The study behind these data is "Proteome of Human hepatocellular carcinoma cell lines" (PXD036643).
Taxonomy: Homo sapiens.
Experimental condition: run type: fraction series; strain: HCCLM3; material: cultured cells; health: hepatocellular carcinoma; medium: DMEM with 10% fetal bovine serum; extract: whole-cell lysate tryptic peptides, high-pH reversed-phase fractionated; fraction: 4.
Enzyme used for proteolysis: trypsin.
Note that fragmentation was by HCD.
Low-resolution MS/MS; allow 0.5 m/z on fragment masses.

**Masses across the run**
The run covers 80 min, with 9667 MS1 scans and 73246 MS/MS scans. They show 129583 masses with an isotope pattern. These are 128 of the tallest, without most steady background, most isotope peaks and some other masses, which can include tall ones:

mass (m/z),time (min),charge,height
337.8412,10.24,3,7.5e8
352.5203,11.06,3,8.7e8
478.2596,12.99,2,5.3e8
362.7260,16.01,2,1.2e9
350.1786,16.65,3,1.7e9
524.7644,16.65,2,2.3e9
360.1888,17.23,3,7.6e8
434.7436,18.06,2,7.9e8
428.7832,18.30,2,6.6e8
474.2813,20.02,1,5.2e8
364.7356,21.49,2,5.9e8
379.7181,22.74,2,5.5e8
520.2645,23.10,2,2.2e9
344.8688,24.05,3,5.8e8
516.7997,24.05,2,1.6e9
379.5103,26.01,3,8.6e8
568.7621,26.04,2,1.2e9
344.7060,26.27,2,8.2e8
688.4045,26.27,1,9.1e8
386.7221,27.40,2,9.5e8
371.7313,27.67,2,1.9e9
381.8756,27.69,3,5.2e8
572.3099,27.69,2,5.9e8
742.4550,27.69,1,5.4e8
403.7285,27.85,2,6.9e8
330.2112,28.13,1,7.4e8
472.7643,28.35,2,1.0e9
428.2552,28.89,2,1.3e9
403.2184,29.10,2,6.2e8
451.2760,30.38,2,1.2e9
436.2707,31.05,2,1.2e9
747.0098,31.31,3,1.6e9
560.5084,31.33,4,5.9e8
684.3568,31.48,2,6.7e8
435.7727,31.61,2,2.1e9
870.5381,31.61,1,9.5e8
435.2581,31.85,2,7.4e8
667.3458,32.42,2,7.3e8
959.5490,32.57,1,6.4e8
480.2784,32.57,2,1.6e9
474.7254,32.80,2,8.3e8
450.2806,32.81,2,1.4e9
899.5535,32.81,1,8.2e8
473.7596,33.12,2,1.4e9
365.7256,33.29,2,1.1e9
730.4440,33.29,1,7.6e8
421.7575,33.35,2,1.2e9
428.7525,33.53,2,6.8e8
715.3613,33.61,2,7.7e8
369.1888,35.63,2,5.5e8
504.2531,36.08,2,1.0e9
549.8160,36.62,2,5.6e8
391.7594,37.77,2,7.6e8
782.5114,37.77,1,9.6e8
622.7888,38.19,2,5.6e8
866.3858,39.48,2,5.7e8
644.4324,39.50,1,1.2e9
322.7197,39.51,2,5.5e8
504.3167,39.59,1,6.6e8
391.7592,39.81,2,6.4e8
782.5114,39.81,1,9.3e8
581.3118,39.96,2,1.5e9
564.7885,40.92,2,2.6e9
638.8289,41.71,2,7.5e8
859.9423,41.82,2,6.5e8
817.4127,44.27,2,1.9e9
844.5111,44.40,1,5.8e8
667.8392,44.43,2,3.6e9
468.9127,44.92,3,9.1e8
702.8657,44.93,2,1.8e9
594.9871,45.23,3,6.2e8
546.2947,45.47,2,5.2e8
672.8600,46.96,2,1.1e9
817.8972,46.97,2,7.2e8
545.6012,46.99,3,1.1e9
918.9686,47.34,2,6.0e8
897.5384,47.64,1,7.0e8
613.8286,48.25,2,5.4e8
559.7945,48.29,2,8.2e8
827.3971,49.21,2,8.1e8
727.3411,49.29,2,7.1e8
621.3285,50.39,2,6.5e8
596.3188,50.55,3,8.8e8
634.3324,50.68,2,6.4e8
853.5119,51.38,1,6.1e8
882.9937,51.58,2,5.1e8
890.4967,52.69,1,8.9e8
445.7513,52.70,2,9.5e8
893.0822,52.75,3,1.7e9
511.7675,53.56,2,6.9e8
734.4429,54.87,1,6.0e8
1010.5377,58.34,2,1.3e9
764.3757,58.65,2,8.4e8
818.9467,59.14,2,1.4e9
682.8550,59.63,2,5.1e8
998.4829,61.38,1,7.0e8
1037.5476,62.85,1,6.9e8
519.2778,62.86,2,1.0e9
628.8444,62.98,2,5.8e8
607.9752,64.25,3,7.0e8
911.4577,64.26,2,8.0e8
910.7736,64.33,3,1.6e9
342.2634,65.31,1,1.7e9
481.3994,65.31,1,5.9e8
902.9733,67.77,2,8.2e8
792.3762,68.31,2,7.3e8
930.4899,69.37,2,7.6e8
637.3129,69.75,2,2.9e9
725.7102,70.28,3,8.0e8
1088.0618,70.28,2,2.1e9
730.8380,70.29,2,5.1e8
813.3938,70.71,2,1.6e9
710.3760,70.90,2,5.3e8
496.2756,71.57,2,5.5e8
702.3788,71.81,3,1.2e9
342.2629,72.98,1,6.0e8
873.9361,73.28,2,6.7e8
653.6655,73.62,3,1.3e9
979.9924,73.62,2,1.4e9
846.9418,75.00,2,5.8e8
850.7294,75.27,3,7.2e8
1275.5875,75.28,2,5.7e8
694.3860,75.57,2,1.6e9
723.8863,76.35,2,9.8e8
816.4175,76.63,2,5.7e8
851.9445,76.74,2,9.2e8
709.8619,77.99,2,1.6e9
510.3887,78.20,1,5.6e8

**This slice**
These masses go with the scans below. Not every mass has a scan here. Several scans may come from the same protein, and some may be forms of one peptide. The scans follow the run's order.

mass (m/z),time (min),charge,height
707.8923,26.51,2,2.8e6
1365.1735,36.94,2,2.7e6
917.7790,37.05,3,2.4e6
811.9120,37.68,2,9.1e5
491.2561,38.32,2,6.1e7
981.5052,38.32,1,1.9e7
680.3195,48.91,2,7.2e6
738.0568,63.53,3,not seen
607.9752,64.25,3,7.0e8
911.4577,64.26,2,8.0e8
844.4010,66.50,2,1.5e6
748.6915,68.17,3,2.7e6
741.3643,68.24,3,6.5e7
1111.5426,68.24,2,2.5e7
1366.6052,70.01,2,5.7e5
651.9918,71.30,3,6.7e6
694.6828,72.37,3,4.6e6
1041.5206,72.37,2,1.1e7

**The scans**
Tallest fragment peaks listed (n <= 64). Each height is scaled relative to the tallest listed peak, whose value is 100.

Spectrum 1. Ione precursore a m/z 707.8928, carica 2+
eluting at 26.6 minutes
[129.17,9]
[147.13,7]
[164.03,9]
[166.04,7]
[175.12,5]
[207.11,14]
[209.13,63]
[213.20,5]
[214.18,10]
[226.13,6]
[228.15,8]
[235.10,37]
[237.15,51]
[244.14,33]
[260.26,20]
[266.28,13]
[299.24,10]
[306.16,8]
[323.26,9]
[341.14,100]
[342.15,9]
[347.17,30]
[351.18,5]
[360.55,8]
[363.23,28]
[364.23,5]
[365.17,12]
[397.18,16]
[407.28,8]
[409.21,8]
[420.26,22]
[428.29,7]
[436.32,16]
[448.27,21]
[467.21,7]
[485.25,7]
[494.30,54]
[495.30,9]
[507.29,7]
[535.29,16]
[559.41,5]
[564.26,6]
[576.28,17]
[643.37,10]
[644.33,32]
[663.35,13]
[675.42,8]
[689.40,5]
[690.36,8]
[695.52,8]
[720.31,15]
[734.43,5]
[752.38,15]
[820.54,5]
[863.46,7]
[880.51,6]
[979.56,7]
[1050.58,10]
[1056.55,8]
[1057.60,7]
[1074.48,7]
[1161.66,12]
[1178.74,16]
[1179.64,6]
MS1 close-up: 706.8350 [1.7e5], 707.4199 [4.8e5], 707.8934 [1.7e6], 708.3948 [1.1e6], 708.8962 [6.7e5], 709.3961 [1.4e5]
Ion assignments: y1 +K = 147.13 | y2 +P = 244.14 | y3 +P = 341.14 | y4 +S = 428.29 | y5 +G = 485.25 | y7 +PL = 695.52 | y8 +G = 752.38 | y9 +Q = 880.51 | y10 +V = 979.56 | y11 +A = 1050.58 | y12 +Q = 1178.74 | b2 +HV = 237.15 | b3 +Q = 365.17 | b4 +A = 436.32 | b5 +V = 535.29 | b6 +Q = 663.35 | b7 +G = 720.31 | b8(2+) +P = 409.21 | b10(2+) +LG = 494.30 | b11 +S = 1074.48 | y1-18 = 129.17 | y2-18 = 226.13 | y3-18 = 323.26 | y5-18 = 467.21 | y8-18 = 734.43 | y9-17 = 863.46 | y12-17 = 1161.66 | b3-18 = 347.17 | b11-18 = 1056.55 | a2 = 209.13 | a5 = 507.29 | y12 M+1 = 1179.64
Best hit: HVQAVQGPLGSPPK (prob. 0.99)

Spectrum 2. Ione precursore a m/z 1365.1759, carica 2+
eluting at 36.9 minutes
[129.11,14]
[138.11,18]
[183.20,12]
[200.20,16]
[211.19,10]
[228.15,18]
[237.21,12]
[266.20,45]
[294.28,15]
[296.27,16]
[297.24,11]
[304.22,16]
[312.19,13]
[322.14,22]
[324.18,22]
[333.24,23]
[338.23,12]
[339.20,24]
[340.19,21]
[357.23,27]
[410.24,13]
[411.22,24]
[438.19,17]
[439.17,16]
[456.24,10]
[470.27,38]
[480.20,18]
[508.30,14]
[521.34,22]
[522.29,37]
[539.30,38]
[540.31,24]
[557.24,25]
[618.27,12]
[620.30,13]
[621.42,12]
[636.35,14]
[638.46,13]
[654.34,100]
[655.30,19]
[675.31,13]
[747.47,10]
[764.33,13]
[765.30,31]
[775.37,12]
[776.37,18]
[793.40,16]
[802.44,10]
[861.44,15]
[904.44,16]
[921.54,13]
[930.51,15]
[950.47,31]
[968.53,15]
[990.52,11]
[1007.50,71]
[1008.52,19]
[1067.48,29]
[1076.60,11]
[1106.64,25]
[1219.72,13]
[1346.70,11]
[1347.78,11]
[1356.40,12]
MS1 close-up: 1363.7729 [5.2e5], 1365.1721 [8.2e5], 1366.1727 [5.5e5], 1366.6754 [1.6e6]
Ion assignments: y2 +WK = 333.24 | y3 +H = 470.27 | y5 +PS = 654.34 | y8 +PAQ = 950.47 | y9 +G = 1007.50 | y10 +V = 1106.64 | y11 +L = 1219.72 | b2 +QV = 228.15 | b3 +E = 357.23 | b4 +V = 456.24 | b7 +TVH = 793.40 | b8 +K = 921.54 | y1-18 = 129.11 | y5-18 = 636.35 | y9-17 = 990.52 | b2-17 = 211.19 | b3-18 = 339.20 | b4-18 = 438.19 | b5-18 = 539.30 | b7-18 = 775.37 | b7-17 = 776.37 | b8-17 = 904.44 | b10-17 = 1076.60 | a2 = 200.20 | y4 or b5 = 557.24 | p-18(2+) = 1356.40 | y5 M+1 = 655.30 | y9 M+1 = 1008.52
Best hit: QVEVTVHKGDEC[+57.0215]QLVGPAQPSHWK (prob. 0.99)

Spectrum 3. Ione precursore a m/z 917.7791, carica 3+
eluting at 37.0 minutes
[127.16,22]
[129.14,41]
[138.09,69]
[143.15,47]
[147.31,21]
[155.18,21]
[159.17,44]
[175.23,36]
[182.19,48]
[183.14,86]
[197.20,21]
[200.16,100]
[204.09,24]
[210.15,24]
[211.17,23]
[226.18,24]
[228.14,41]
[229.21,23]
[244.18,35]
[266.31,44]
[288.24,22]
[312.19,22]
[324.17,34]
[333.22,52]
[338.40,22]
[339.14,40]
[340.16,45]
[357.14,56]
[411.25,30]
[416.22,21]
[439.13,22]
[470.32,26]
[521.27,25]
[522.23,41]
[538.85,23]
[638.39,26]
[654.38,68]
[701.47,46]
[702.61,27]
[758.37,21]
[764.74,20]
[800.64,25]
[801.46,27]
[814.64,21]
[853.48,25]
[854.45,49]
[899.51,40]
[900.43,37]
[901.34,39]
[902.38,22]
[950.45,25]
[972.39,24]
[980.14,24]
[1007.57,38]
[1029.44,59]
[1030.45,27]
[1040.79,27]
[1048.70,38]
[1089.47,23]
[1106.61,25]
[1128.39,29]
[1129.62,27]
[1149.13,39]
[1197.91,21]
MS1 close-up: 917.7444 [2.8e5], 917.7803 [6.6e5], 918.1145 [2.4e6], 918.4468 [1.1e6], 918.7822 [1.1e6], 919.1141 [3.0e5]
Against scan 2, the neutral mass is about 21.98 Da heavier. The peaks in common include scan 2's b2, b3, y2, y3, y5, y9 and y10.
Ion assignments: y2 +WK = 333.22 | y3 +H = 470.32 | y5 +PS = 654.38 | y7 +AQ = 853.48 | y9 +GP = 1007.57 | y10 +V = 1106.61 | y17(2+) = 980.14 | y18(2+) +H = 1048.70 | y21(2+) +VTV = 1197.91 | b2 +QV = 228.14 | b3 +E = 357.14 | b16(2+) = 901.34 | y1-18 = 129.14 | b2-18 = 210.15 | b3-18 = 339.14 | b3-17 = 340.16 | b6-18 = 638.39 | b14-18(2+) = 814.64 | a2 = 200.16 | y8 or b17(2+) = 950.45 | Imm-W = 159.17
Best hit: QVEVTVHKGDEC[+57.0215]QLVGPAQPSHWK with a sodium ion in place of a proton (+21.982 Da); the site is not settled (prob. 0.90)

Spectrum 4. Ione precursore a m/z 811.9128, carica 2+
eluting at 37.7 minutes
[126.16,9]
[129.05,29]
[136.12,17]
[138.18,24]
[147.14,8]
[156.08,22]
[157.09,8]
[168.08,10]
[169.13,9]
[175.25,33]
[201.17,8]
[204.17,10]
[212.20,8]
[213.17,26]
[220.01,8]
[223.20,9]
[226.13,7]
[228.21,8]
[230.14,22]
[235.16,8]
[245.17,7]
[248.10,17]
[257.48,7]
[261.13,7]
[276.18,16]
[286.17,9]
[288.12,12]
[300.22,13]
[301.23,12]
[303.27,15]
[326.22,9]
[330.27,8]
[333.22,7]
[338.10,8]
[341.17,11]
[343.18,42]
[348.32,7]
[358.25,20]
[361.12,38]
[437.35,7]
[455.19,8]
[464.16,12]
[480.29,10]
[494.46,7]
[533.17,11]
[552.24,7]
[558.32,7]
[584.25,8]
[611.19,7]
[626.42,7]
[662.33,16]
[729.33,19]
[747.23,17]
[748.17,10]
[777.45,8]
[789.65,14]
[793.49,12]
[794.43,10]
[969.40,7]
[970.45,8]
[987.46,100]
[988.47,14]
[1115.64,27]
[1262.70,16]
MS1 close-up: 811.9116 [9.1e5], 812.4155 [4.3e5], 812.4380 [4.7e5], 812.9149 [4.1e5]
Ion assignments: y1 +R = 175.25 | y2 +K = 303.27 | y5 +ETE = 662.33 | y6 +D = 777.45 | y8 +PL = 987.46 | y8(2+) = 494.46 | y9 +K = 1115.64 | y9(2+) = 558.32 | y10 +F = 1262.70 | b2 +C[+57.0215]S = 248.10 | b3 +L = 361.12 | y2-17 = 286.17 | y8-18 = 969.40 | b2-18 = 230.14 | b3-18 = 343.18 | a2 = 220.01 | a3 = 333.22 | a4 = 480.29 | y8 M+1 = 988.47
Best hit: C[+57.0215]SLFKPLDETEKR (prob. 0.99)

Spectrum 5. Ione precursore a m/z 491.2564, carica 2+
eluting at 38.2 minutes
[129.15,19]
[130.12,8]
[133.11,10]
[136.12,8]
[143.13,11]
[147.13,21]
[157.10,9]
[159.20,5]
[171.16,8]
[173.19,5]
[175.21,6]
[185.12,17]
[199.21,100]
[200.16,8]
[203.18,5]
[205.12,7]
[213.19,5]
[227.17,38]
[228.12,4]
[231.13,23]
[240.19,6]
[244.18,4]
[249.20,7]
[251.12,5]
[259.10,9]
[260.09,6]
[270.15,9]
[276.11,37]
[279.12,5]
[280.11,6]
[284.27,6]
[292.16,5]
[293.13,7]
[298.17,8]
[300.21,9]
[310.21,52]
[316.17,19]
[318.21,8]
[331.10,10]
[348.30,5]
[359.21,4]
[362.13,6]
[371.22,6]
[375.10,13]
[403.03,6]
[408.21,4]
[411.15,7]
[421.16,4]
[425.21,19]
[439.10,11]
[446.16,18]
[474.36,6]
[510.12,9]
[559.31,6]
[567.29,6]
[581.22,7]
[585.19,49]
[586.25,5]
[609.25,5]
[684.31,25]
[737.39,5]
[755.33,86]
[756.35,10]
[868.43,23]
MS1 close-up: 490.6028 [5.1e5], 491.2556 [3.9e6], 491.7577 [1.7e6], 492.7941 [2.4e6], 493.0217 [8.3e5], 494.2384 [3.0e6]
Ion assignments: y1 +K = 147.13 | y2 +Y = 310.21 | y3 +D = 425.21 | y4 +C[+57.0215] = 585.19 | y5 +V = 684.31 | y6 +A = 755.33 | y7 +L = 868.43 | b2 +LL = 227.17 | b3 +A = 298.17 | y1-18 = 129.15 | y2-18 = 292.16 | y3-17 = 408.21 | y4-18 = 567.29 | y6-18 = 737.39 | b3-18 = 280.11 | a2 = 199.21 | a3 = 270.15 | Imm-Y = 136.12 | y4 M+1 = 586.25 | y6 M+1 = 756.35
Best hit: LLAVC[+57.0215]DYK (prob. 0.99)

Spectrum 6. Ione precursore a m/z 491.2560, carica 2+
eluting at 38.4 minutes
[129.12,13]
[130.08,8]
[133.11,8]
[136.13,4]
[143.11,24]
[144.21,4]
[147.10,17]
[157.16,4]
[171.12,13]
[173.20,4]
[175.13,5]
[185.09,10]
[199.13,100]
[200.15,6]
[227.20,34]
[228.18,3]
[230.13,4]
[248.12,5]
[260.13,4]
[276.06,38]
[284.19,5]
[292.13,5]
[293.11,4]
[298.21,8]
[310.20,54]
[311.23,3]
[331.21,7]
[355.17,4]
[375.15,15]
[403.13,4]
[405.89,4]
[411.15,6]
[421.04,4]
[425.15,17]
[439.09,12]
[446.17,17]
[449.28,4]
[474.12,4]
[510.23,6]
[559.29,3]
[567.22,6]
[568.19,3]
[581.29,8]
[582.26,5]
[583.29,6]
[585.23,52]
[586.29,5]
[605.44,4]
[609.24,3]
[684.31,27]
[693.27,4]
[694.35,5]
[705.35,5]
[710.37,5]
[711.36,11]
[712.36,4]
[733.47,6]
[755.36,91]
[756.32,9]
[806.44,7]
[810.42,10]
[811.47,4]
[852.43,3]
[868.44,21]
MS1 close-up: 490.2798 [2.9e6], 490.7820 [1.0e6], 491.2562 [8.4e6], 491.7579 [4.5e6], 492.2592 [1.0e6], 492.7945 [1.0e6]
Same precursor as scan 5 and at about the same time. Shared peaks include that scan's b3, y1, y2, y3, y4, y5, y6 and y7.
Ion assignments: y1 +K = 147.10 | y2 +Y = 310.20 | y3 +D = 425.15 | y4 +C[+57.0215] = 585.23 | y5 +V = 684.31 | y6 +A = 755.36 | y7 +L = 868.44 | b2 +LL = 227.20 | b3 +A = 298.21 | y1-18 = 129.12 | y2-18 = 292.13 | y4-18 = 567.22 | a2 = 199.13 | Imm-Y = 136.13 | y4 M+1 = 586.29 | y6 M+1 = 756.32
Best hit: LLAVC[+57.0215]DYK (prob. 0.99)

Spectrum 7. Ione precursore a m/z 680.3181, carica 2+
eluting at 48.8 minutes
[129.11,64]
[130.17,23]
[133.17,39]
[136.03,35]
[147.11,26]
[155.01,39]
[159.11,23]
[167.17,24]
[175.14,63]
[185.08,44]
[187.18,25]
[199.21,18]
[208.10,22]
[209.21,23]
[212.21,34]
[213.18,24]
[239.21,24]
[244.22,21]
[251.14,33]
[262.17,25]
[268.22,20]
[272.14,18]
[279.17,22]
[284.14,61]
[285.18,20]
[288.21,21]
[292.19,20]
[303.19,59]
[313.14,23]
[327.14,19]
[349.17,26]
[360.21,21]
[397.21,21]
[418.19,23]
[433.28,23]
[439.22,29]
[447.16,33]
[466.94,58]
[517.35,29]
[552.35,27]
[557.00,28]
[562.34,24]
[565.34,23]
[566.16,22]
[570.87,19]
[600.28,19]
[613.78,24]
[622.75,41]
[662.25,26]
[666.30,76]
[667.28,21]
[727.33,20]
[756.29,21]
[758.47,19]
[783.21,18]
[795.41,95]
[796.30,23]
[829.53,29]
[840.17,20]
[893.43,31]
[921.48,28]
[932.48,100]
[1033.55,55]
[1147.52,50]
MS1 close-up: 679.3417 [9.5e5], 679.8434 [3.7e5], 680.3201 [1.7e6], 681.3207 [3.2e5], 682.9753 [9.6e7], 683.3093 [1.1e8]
Ion assignments: y1 +R = 175.14 | y3 +TY = 439.22 | y4 +L = 552.35 | y5 +N = 666.30 | y6 +E = 795.41 | y7 +H = 932.48 | y7(2+) = 466.94 | y8 +T = 1033.55 | y8(2+) = 517.35 | y9 +N = 1147.52 | y10(2+) +P = 622.75 | b3 +DPN = 327.14 | b5 +TH = 565.34 | b8 +ENL = 921.48 | a2 = 185.08 | Imm-Y = 136.03 | y5 M+1 = 667.28 | y6 M+1 = 796.30
Best hit: DPNTHENLTYR (prob. 0.99)

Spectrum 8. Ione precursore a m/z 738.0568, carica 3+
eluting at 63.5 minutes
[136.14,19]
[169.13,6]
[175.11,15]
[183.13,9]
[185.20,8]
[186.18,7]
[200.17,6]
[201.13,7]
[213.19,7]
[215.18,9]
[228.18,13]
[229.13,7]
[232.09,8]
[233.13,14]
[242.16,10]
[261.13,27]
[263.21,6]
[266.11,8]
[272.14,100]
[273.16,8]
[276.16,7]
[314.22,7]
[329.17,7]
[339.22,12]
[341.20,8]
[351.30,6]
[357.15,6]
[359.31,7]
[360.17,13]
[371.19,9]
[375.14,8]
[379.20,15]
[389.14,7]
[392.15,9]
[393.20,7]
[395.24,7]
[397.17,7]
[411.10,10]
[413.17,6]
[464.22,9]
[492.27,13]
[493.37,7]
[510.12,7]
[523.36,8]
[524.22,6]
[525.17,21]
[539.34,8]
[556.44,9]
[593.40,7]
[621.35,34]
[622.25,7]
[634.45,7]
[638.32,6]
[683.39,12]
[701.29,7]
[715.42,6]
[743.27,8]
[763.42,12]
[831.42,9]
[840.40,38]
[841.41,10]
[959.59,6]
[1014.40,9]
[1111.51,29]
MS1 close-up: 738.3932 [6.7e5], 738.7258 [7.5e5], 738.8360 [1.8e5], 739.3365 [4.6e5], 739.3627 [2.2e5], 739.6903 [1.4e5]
Ion assignments: no assignments
Best hit: no confident match

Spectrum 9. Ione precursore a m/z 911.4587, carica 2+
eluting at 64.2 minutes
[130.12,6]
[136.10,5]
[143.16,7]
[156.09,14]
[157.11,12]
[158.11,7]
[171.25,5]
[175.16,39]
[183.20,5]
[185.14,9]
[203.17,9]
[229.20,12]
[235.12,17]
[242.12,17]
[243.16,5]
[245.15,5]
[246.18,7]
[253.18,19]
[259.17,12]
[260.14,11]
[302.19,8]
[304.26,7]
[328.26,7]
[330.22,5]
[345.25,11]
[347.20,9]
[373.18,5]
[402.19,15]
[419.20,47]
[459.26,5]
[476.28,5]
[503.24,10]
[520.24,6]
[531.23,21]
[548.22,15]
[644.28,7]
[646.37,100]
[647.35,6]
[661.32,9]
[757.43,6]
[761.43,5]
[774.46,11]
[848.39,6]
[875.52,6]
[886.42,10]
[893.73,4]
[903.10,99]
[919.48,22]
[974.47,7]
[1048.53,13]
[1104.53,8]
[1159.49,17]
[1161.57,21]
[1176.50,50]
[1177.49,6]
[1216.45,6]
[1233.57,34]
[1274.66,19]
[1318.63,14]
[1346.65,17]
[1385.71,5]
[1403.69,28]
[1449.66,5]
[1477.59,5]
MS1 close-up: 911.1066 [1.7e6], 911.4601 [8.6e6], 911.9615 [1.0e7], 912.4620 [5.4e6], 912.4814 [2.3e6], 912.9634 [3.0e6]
Ion assignments: y1 +R = 175.16 | y2 +A = 246.18 | y3 +V = 345.25 | y4 +M = 476.28 | y6 +GI = 646.37 | y7 +D = 761.43 | y8 +S = 848.39 | y9 +A = 919.48 | y10 +E = 1048.53 | y11 +L = 1161.57 | y12 +I = 1274.66 | y13 +E = 1403.69 | b2 +RF = 304.26 | b3 +D = 419.20 | b4 +E = 548.22 | b5 +I = 661.32 | b6 +L = 774.46 | b8 +EA = 974.47 | b10 +SD = 1176.50 | b11 +G = 1233.57 | b12 +I = 1346.65 | b13 +M = 1477.59 | y2-17 = 229.20 | y3-17 = 328.26 | y4-17 = 459.26 | y13-18 = 1385.71 | b3-17 = 402.19 | b4-17 = 531.23 | b5-17 = 644.28 | b6-17 = 757.43 | b7-17 = 886.42 | b10-17 = 1159.49 | b11-17 = 1216.45 | a4 = 520.24 | a7 = 875.52 | a12 = 1318.63 | a13 = 1449.66 | y6 M+1 = 647.35 | b10 M+1 = 1177.49
Best hit: RFDEILEASDGIMVAR (prob. 0.99)

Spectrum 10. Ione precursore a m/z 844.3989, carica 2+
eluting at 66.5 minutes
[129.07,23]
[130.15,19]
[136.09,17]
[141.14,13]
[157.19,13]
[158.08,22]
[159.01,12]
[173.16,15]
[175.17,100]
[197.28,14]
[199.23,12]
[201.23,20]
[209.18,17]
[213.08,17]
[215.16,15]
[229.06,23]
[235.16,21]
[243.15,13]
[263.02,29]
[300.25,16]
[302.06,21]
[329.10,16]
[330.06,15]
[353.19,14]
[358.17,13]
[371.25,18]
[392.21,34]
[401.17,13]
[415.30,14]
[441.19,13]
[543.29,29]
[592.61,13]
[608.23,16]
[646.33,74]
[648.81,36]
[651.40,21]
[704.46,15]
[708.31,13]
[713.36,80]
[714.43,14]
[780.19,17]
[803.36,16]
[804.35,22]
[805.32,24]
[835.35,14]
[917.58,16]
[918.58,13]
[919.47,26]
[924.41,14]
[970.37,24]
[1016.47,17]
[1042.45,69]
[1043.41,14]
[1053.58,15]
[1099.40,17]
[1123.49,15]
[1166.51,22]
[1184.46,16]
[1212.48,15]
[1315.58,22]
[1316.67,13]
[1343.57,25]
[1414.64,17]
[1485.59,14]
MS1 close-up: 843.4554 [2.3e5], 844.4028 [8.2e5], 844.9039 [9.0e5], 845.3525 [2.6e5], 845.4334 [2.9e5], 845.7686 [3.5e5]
Against scan 9, the neutral mass is about 134.12 Da lighter. The peaks in common include that scan's y1, y6 and y9. Shifted by that mass: scan 9's b10 to 1042.45 (b9 here), b11 to 1099.40 (b10 here), b12 to 1212.48 (b11 here), b13 to 1343.57 (b12 here).
Ion assignments: y1 +R = 175.17 | y6 = 646.33 | y9 +ASD = 919.47 | y12(2+) +ILE[+21.9819] = 648.81 | y13(2+) +E = 713.36 | b2 +FD = 263.02 | b3 +E = 392.21 | b9 = 1042.45 | b10 +G = 1099.40 | b11 +I = 1212.48 | b12 +M = 1343.57 | y1-18 = 157.19 | y1-17 = 158.08 | y11-17 = 1166.51 | a2 = 235.16 | a12 = 1315.58 | a13 = 1414.64 | p-18(2+) = 835.35 | b9 M+1 = 1043.41
Best hit: FDEILEASDGIMVAR with a sodium ion in place of a proton (+21.982 Da); the site is not settled (prob. 0.90)

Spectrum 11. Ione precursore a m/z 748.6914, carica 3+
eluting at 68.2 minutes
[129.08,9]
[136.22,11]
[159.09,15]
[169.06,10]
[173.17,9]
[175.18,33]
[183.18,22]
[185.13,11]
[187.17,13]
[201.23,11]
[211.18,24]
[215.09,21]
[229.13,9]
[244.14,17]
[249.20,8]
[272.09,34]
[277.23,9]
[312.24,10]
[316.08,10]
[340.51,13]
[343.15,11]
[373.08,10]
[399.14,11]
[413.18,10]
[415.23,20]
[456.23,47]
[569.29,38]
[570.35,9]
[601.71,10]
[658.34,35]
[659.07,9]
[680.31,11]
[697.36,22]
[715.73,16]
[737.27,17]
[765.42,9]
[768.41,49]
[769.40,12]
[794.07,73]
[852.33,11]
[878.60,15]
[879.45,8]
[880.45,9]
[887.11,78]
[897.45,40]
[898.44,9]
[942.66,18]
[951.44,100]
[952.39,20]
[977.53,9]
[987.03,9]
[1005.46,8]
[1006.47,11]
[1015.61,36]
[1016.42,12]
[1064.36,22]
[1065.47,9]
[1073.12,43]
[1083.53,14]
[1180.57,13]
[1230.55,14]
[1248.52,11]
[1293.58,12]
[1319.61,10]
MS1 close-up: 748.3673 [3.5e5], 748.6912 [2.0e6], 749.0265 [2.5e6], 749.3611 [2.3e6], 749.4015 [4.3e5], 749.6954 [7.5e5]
Ion assignments: y1 +R = 175.18 | y2 +H = 312.24 | y3 +S = 399.14 | y4 +G = 456.23 | y5 +L = 569.29 | y6 +Q = 697.36 | y7 +A = 768.41 | y8 +E = 897.45 | y10 +SV = 1083.53 | y11 +P = 1180.57 | y12 +L = 1293.58 | y15(2+) +GVD[+21.9819] = 794.07 | y16(2+) +W = 887.11 | y18(2+) +AE = 987.03 | y19(2+) +G = 1015.61 | y20(2+) +D = 1073.12 | b2 +VD = 215.09 | b3 +G = 272.09 | b4 +A = 343.15 | b10 = 1064.36 | b12 +PS = 1248.52 | y6-17 = 680.31 | y8-17 = 880.45 | y19-18(2+) = 1006.47 | b12-18 = 1230.55 | a2 = 187.17 | a3 = 244.14 | b6 or y18(3+) = 658.34 | y13(2+) or y20(3+) = 715.73 | y14(2+) or b15-18(2+) = 765.42 | y17(2+) or b9 = 951.44 | Imm-W = 159.09 | y5 M+1 = 570.35 | y7 M+1 = 769.40 | y8 M+1 = 898.44 | b10 M+1 = 1065.47
Best hit: VDGAEWGVDLPSVEAQLGSHR with a sodium ion in place of a proton (+21.982 Da) (unlocalised) (prob. 0.90)

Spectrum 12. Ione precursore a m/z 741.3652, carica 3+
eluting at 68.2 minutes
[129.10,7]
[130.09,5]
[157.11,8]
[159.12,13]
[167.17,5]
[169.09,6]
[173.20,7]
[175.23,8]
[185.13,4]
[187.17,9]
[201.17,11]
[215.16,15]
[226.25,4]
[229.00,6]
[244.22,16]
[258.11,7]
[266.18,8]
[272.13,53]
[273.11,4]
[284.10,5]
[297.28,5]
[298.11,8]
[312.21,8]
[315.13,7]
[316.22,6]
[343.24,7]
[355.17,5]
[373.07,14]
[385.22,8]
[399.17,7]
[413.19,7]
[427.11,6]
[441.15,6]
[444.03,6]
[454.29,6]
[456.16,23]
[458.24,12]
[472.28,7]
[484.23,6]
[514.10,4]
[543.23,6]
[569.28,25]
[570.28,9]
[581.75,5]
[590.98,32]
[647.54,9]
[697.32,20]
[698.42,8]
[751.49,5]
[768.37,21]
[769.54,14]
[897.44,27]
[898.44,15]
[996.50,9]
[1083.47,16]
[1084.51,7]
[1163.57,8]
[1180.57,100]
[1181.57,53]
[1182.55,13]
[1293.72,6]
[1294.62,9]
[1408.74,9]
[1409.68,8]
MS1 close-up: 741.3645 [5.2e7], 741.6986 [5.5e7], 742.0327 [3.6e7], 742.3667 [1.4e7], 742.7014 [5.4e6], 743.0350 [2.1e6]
Relative to scan 11, this peptide measures about 21.98 Da lighter. Shared peaks include scan 11's y4, y5, y6, y7, y8, y10, y11 and y12.
Ion assignments: y1 +R = 175.23 | y2 +H = 312.21 | y3 +S = 399.17 | y4 +G = 456.16 | y5 +L = 569.28 | y6 +Q = 697.32 | y7 +A = 768.37 | y8 +E = 897.44 | y9 +V = 996.50 | y10 +S = 1083.47 | y11 +P = 1180.57 | y11(2+) = 590.98 | y12 +L = 1293.72 | y12(2+) = 647.54 | y13 +D = 1408.74 | b2 +VD = 215.16 | b3 +G = 272.13 | b4 +A = 343.24 | b5 +E = 472.28 | y1-18 = 157.11 | y11-17 = 1163.57 | y11-18(2+) = 581.75 | a2 = 187.17 | a3 = 244.22 | a4 = 315.13 | Imm-W = 159.12 | y6 M+1 = 698.42 | y8 M+1 = 898.44 | y10 M+1 = 1084.51 | y11 M+1 = 1181.57 | y13 M+1 = 1409.68
Best hit: VDGAEWGVDLPSVEAQLGSHR (prob. 0.99)

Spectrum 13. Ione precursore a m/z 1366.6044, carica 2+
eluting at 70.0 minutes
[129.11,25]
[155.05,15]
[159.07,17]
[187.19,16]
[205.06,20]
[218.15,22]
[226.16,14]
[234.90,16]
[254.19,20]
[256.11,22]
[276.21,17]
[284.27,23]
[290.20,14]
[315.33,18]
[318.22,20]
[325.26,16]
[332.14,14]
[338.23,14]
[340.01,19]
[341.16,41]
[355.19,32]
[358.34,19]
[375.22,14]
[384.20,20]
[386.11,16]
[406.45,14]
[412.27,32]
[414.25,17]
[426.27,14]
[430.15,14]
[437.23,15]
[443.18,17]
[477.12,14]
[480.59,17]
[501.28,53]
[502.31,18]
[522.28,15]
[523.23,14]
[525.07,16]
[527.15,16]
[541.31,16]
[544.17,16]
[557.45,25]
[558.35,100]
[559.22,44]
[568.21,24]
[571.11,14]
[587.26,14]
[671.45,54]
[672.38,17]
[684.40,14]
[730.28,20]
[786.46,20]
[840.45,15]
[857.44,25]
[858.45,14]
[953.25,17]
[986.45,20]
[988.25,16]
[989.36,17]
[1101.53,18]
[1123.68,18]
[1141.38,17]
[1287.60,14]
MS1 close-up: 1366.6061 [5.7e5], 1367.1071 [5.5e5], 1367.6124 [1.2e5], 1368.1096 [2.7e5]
Ion assignments: y2 +AK = 218.15 | y4 +PW = 501.28 | y5 +G = 558.35 | y6 +I = 671.45 | y7 +D = 786.46 | y8 +A = 857.44 | y9 +E = 986.45 | y10 +D = 1101.53 | y11 +W = 1287.60 | b2 +M[+15.9949]G = 205.06 | b3 +I = 318.22 | b4 +G = 375.22 | y1-18 = 129.11 | y5-17 = 541.31 | y8-17 = 840.45 | a3 = 290.20 | Imm-W = 159.07 | y4 M+1 = 502.31 | y5 M+1 = 559.22 | y6 M+1 = 672.38
Best hit: M[+15.9949]GIGLGSENAAGPC[+57.0215]NWDEADIGPWAK (prob. 0.99)

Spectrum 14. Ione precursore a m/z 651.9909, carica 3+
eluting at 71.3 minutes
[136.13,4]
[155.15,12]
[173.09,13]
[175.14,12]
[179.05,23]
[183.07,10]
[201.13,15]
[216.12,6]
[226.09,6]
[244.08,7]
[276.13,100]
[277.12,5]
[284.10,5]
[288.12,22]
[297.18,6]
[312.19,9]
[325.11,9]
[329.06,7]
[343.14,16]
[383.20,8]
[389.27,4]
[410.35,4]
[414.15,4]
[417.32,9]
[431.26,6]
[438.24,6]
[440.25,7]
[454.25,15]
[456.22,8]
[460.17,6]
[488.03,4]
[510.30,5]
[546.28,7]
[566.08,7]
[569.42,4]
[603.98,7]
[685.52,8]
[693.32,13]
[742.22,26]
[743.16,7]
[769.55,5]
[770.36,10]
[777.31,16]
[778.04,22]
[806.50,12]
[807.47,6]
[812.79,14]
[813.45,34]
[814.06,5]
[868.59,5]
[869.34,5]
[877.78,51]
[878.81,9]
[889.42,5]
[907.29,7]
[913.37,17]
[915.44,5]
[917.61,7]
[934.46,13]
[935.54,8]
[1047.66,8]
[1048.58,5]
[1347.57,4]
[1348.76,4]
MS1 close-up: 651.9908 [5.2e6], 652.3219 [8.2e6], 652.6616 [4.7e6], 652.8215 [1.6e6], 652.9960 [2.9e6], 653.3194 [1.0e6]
Ion assignments: no assignments
Best hit: not identified

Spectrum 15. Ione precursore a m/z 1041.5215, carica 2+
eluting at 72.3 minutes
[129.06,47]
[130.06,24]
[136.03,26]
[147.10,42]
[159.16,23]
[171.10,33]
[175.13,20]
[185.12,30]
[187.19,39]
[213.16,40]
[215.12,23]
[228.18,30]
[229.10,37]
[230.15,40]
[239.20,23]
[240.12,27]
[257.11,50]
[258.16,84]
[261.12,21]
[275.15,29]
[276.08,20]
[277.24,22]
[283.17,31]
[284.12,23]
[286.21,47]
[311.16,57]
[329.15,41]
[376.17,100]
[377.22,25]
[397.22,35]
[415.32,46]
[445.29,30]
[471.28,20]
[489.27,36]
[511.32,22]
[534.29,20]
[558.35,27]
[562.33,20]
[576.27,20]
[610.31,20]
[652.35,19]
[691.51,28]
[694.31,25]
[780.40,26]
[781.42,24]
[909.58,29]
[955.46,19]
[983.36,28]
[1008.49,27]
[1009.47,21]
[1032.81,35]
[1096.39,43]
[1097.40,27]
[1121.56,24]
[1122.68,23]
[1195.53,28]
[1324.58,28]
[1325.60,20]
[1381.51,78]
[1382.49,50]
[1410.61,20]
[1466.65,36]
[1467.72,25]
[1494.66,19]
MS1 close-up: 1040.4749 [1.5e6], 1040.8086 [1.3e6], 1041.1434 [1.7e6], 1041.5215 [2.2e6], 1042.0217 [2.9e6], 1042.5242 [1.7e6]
Ion assignments: y1 +K = 147.10 | y2 +Q = 275.15 | y3 +T = 376.17 | y4 +L = 489.27 | y12 = 1410.61 | b2 +LG = 171.10 | b3 +G = 228.18 | b4 +T = 329.15 | b9 = 983.36 | b10 +L = 1096.39 | b11 +V = 1195.53 | b12 +E = 1324.58 | b13 +G = 1381.51 | b14 +L = 1494.66 | y1-18 = 129.06 | y2-18 = 257.11 | y2-17 = 258.16 | y4-18 = 471.28 | b4-18 = 311.16 | p-18(2+) = 1032.81 | y3 M+1 = 377.22 | b10 M+1 = 1097.40 | b12 M+1 = 1325.60 | b13 M+1 = 1382.49
Best hit: LGGTIDDC[+57.0215]ELVEGLVLTQK, carrying a sodium ion in place of a proton (+21.982 Da) at an undetermined site (prob. 0.90)

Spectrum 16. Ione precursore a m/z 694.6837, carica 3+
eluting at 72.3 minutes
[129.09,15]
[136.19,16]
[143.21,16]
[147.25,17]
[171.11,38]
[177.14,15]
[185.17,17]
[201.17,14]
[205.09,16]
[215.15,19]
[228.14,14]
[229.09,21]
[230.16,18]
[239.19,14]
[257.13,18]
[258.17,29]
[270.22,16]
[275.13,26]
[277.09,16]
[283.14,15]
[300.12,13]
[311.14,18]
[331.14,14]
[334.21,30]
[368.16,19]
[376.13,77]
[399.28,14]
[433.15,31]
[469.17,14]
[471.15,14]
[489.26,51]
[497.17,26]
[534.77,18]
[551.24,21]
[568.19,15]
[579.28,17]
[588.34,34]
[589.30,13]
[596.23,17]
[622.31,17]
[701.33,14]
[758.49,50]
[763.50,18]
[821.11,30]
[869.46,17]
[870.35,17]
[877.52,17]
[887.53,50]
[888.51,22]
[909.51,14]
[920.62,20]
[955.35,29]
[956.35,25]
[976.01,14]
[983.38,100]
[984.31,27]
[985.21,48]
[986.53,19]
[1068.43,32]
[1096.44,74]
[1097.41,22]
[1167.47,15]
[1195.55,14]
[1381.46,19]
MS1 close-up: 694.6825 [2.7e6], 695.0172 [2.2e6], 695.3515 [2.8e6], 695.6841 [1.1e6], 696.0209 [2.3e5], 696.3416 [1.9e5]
Same neutral mass as scan 15, in a different charge state and at about the same time. Recurring here: that scan's b3, b9, b10, b11, b13, y2, y3 and y4.
Ion assignments: y2 +QK = 275.13 | y3 +T = 376.13 | y4 +L = 489.26 | y5 +V = 588.34 | y6 +L = 701.33 | y7 +G = 758.49 | y8 +E = 887.53 | y9 +V = 986.53 | y13(2+) = 763.50 | y14(2+) +D = 821.11 | y15(2+) +I = 877.52 | y18(2+) +GGT = 985.21 | b2 +LG = 171.11 | b3 +G = 228.14 | b9 = 983.38 | b10 +L = 1096.44 | b11 +V = 1195.55 | b13 +EG = 1381.46 | y1-18 = 129.09 | y2-18 = 257.13 | y2-17 = 258.17 | y8-18 = 869.46 | y18-18(2+) = 976.01 | b4-18 = 311.14 | y5 M+1 = 589.30 | y8 M+1 = 888.51 | b9 M+1 = 984.31 | b10 M+1 = 1097.41
Best hit: LGGTIDDC[+57.0215]ELVEGLVLTQK + a sodium ion in place of a proton (+21.982 Da) (site open) (prob. 0.90)

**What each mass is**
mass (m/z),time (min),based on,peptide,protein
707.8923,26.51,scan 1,HVQAVQGPLGSPPK,PLEC
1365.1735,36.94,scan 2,QVEVTVHKGDEC[+57.0215]QLVGPAQPSHWK,PLEC
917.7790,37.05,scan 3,"QVEVTVHKGDEC[+57.0215]QLVGPAQPSHWK, carrying a sodium ion in place of a proton (+21.982 Da) at an undetermined site",PLEC
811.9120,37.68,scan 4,C[+57.0215]SLFKPLDETEKR,DHX32
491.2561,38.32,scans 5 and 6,LLAVC[+57.0215]DYK,PLEC
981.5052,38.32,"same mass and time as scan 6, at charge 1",LLAVC[+57.0215]DYK,PLEC
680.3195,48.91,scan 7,DPNTHENLTYR,PLEC
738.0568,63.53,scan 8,unknown,-
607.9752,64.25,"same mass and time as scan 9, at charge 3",RFDEILEASDGIMVAR,PKM
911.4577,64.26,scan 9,RFDEILEASDGIMVAR,PKM
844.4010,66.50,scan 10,FDEILEASDGIMVAR with a sodium ion in place of a proton (+21.982 Da) (unlocalised),PKM
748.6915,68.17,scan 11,"VDGAEWGVDLPSVEAQLGSHR plus a sodium ion in place of a proton (+21.982 Da), site not determined",PLEC
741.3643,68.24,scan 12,VDGAEWGVDLPSVEAQLGSHR,PLEC
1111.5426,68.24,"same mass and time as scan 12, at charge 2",VDGAEWGVDLPSVEAQLGSHR,PLEC
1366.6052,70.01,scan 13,M[+15.9949]GIGLGSENAAGPC[+57.0215]NWDEADIGPWAK,MAGED2
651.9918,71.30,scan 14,unknown,-
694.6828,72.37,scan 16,"LGGTIDDC[+57.0215]ELVEGLVLTQK, carrying a sodium ion in place of a proton (+21.982 Da) at an undetermined site",CCT4
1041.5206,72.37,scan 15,LGGTIDDC[+57.0215]ELVEGLVLTQK with a sodium ion in place of a proton (+21.982 Da) (unlocalised),CCT4

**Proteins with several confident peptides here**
- Scans 1, 2, 3, 5, 6, 7, 11 and 12: 5 peptides of Plectin (PLEC, Q15149). These scans cover residues 115-128, 676-696, 946-977 and 3651-3661 of its 4684 residues.
- Scans 9 and 10: 2 peptides of Pyruvate kinase PKM (PKM, P14618). These scans cover residues 279-294 of its 531 residues.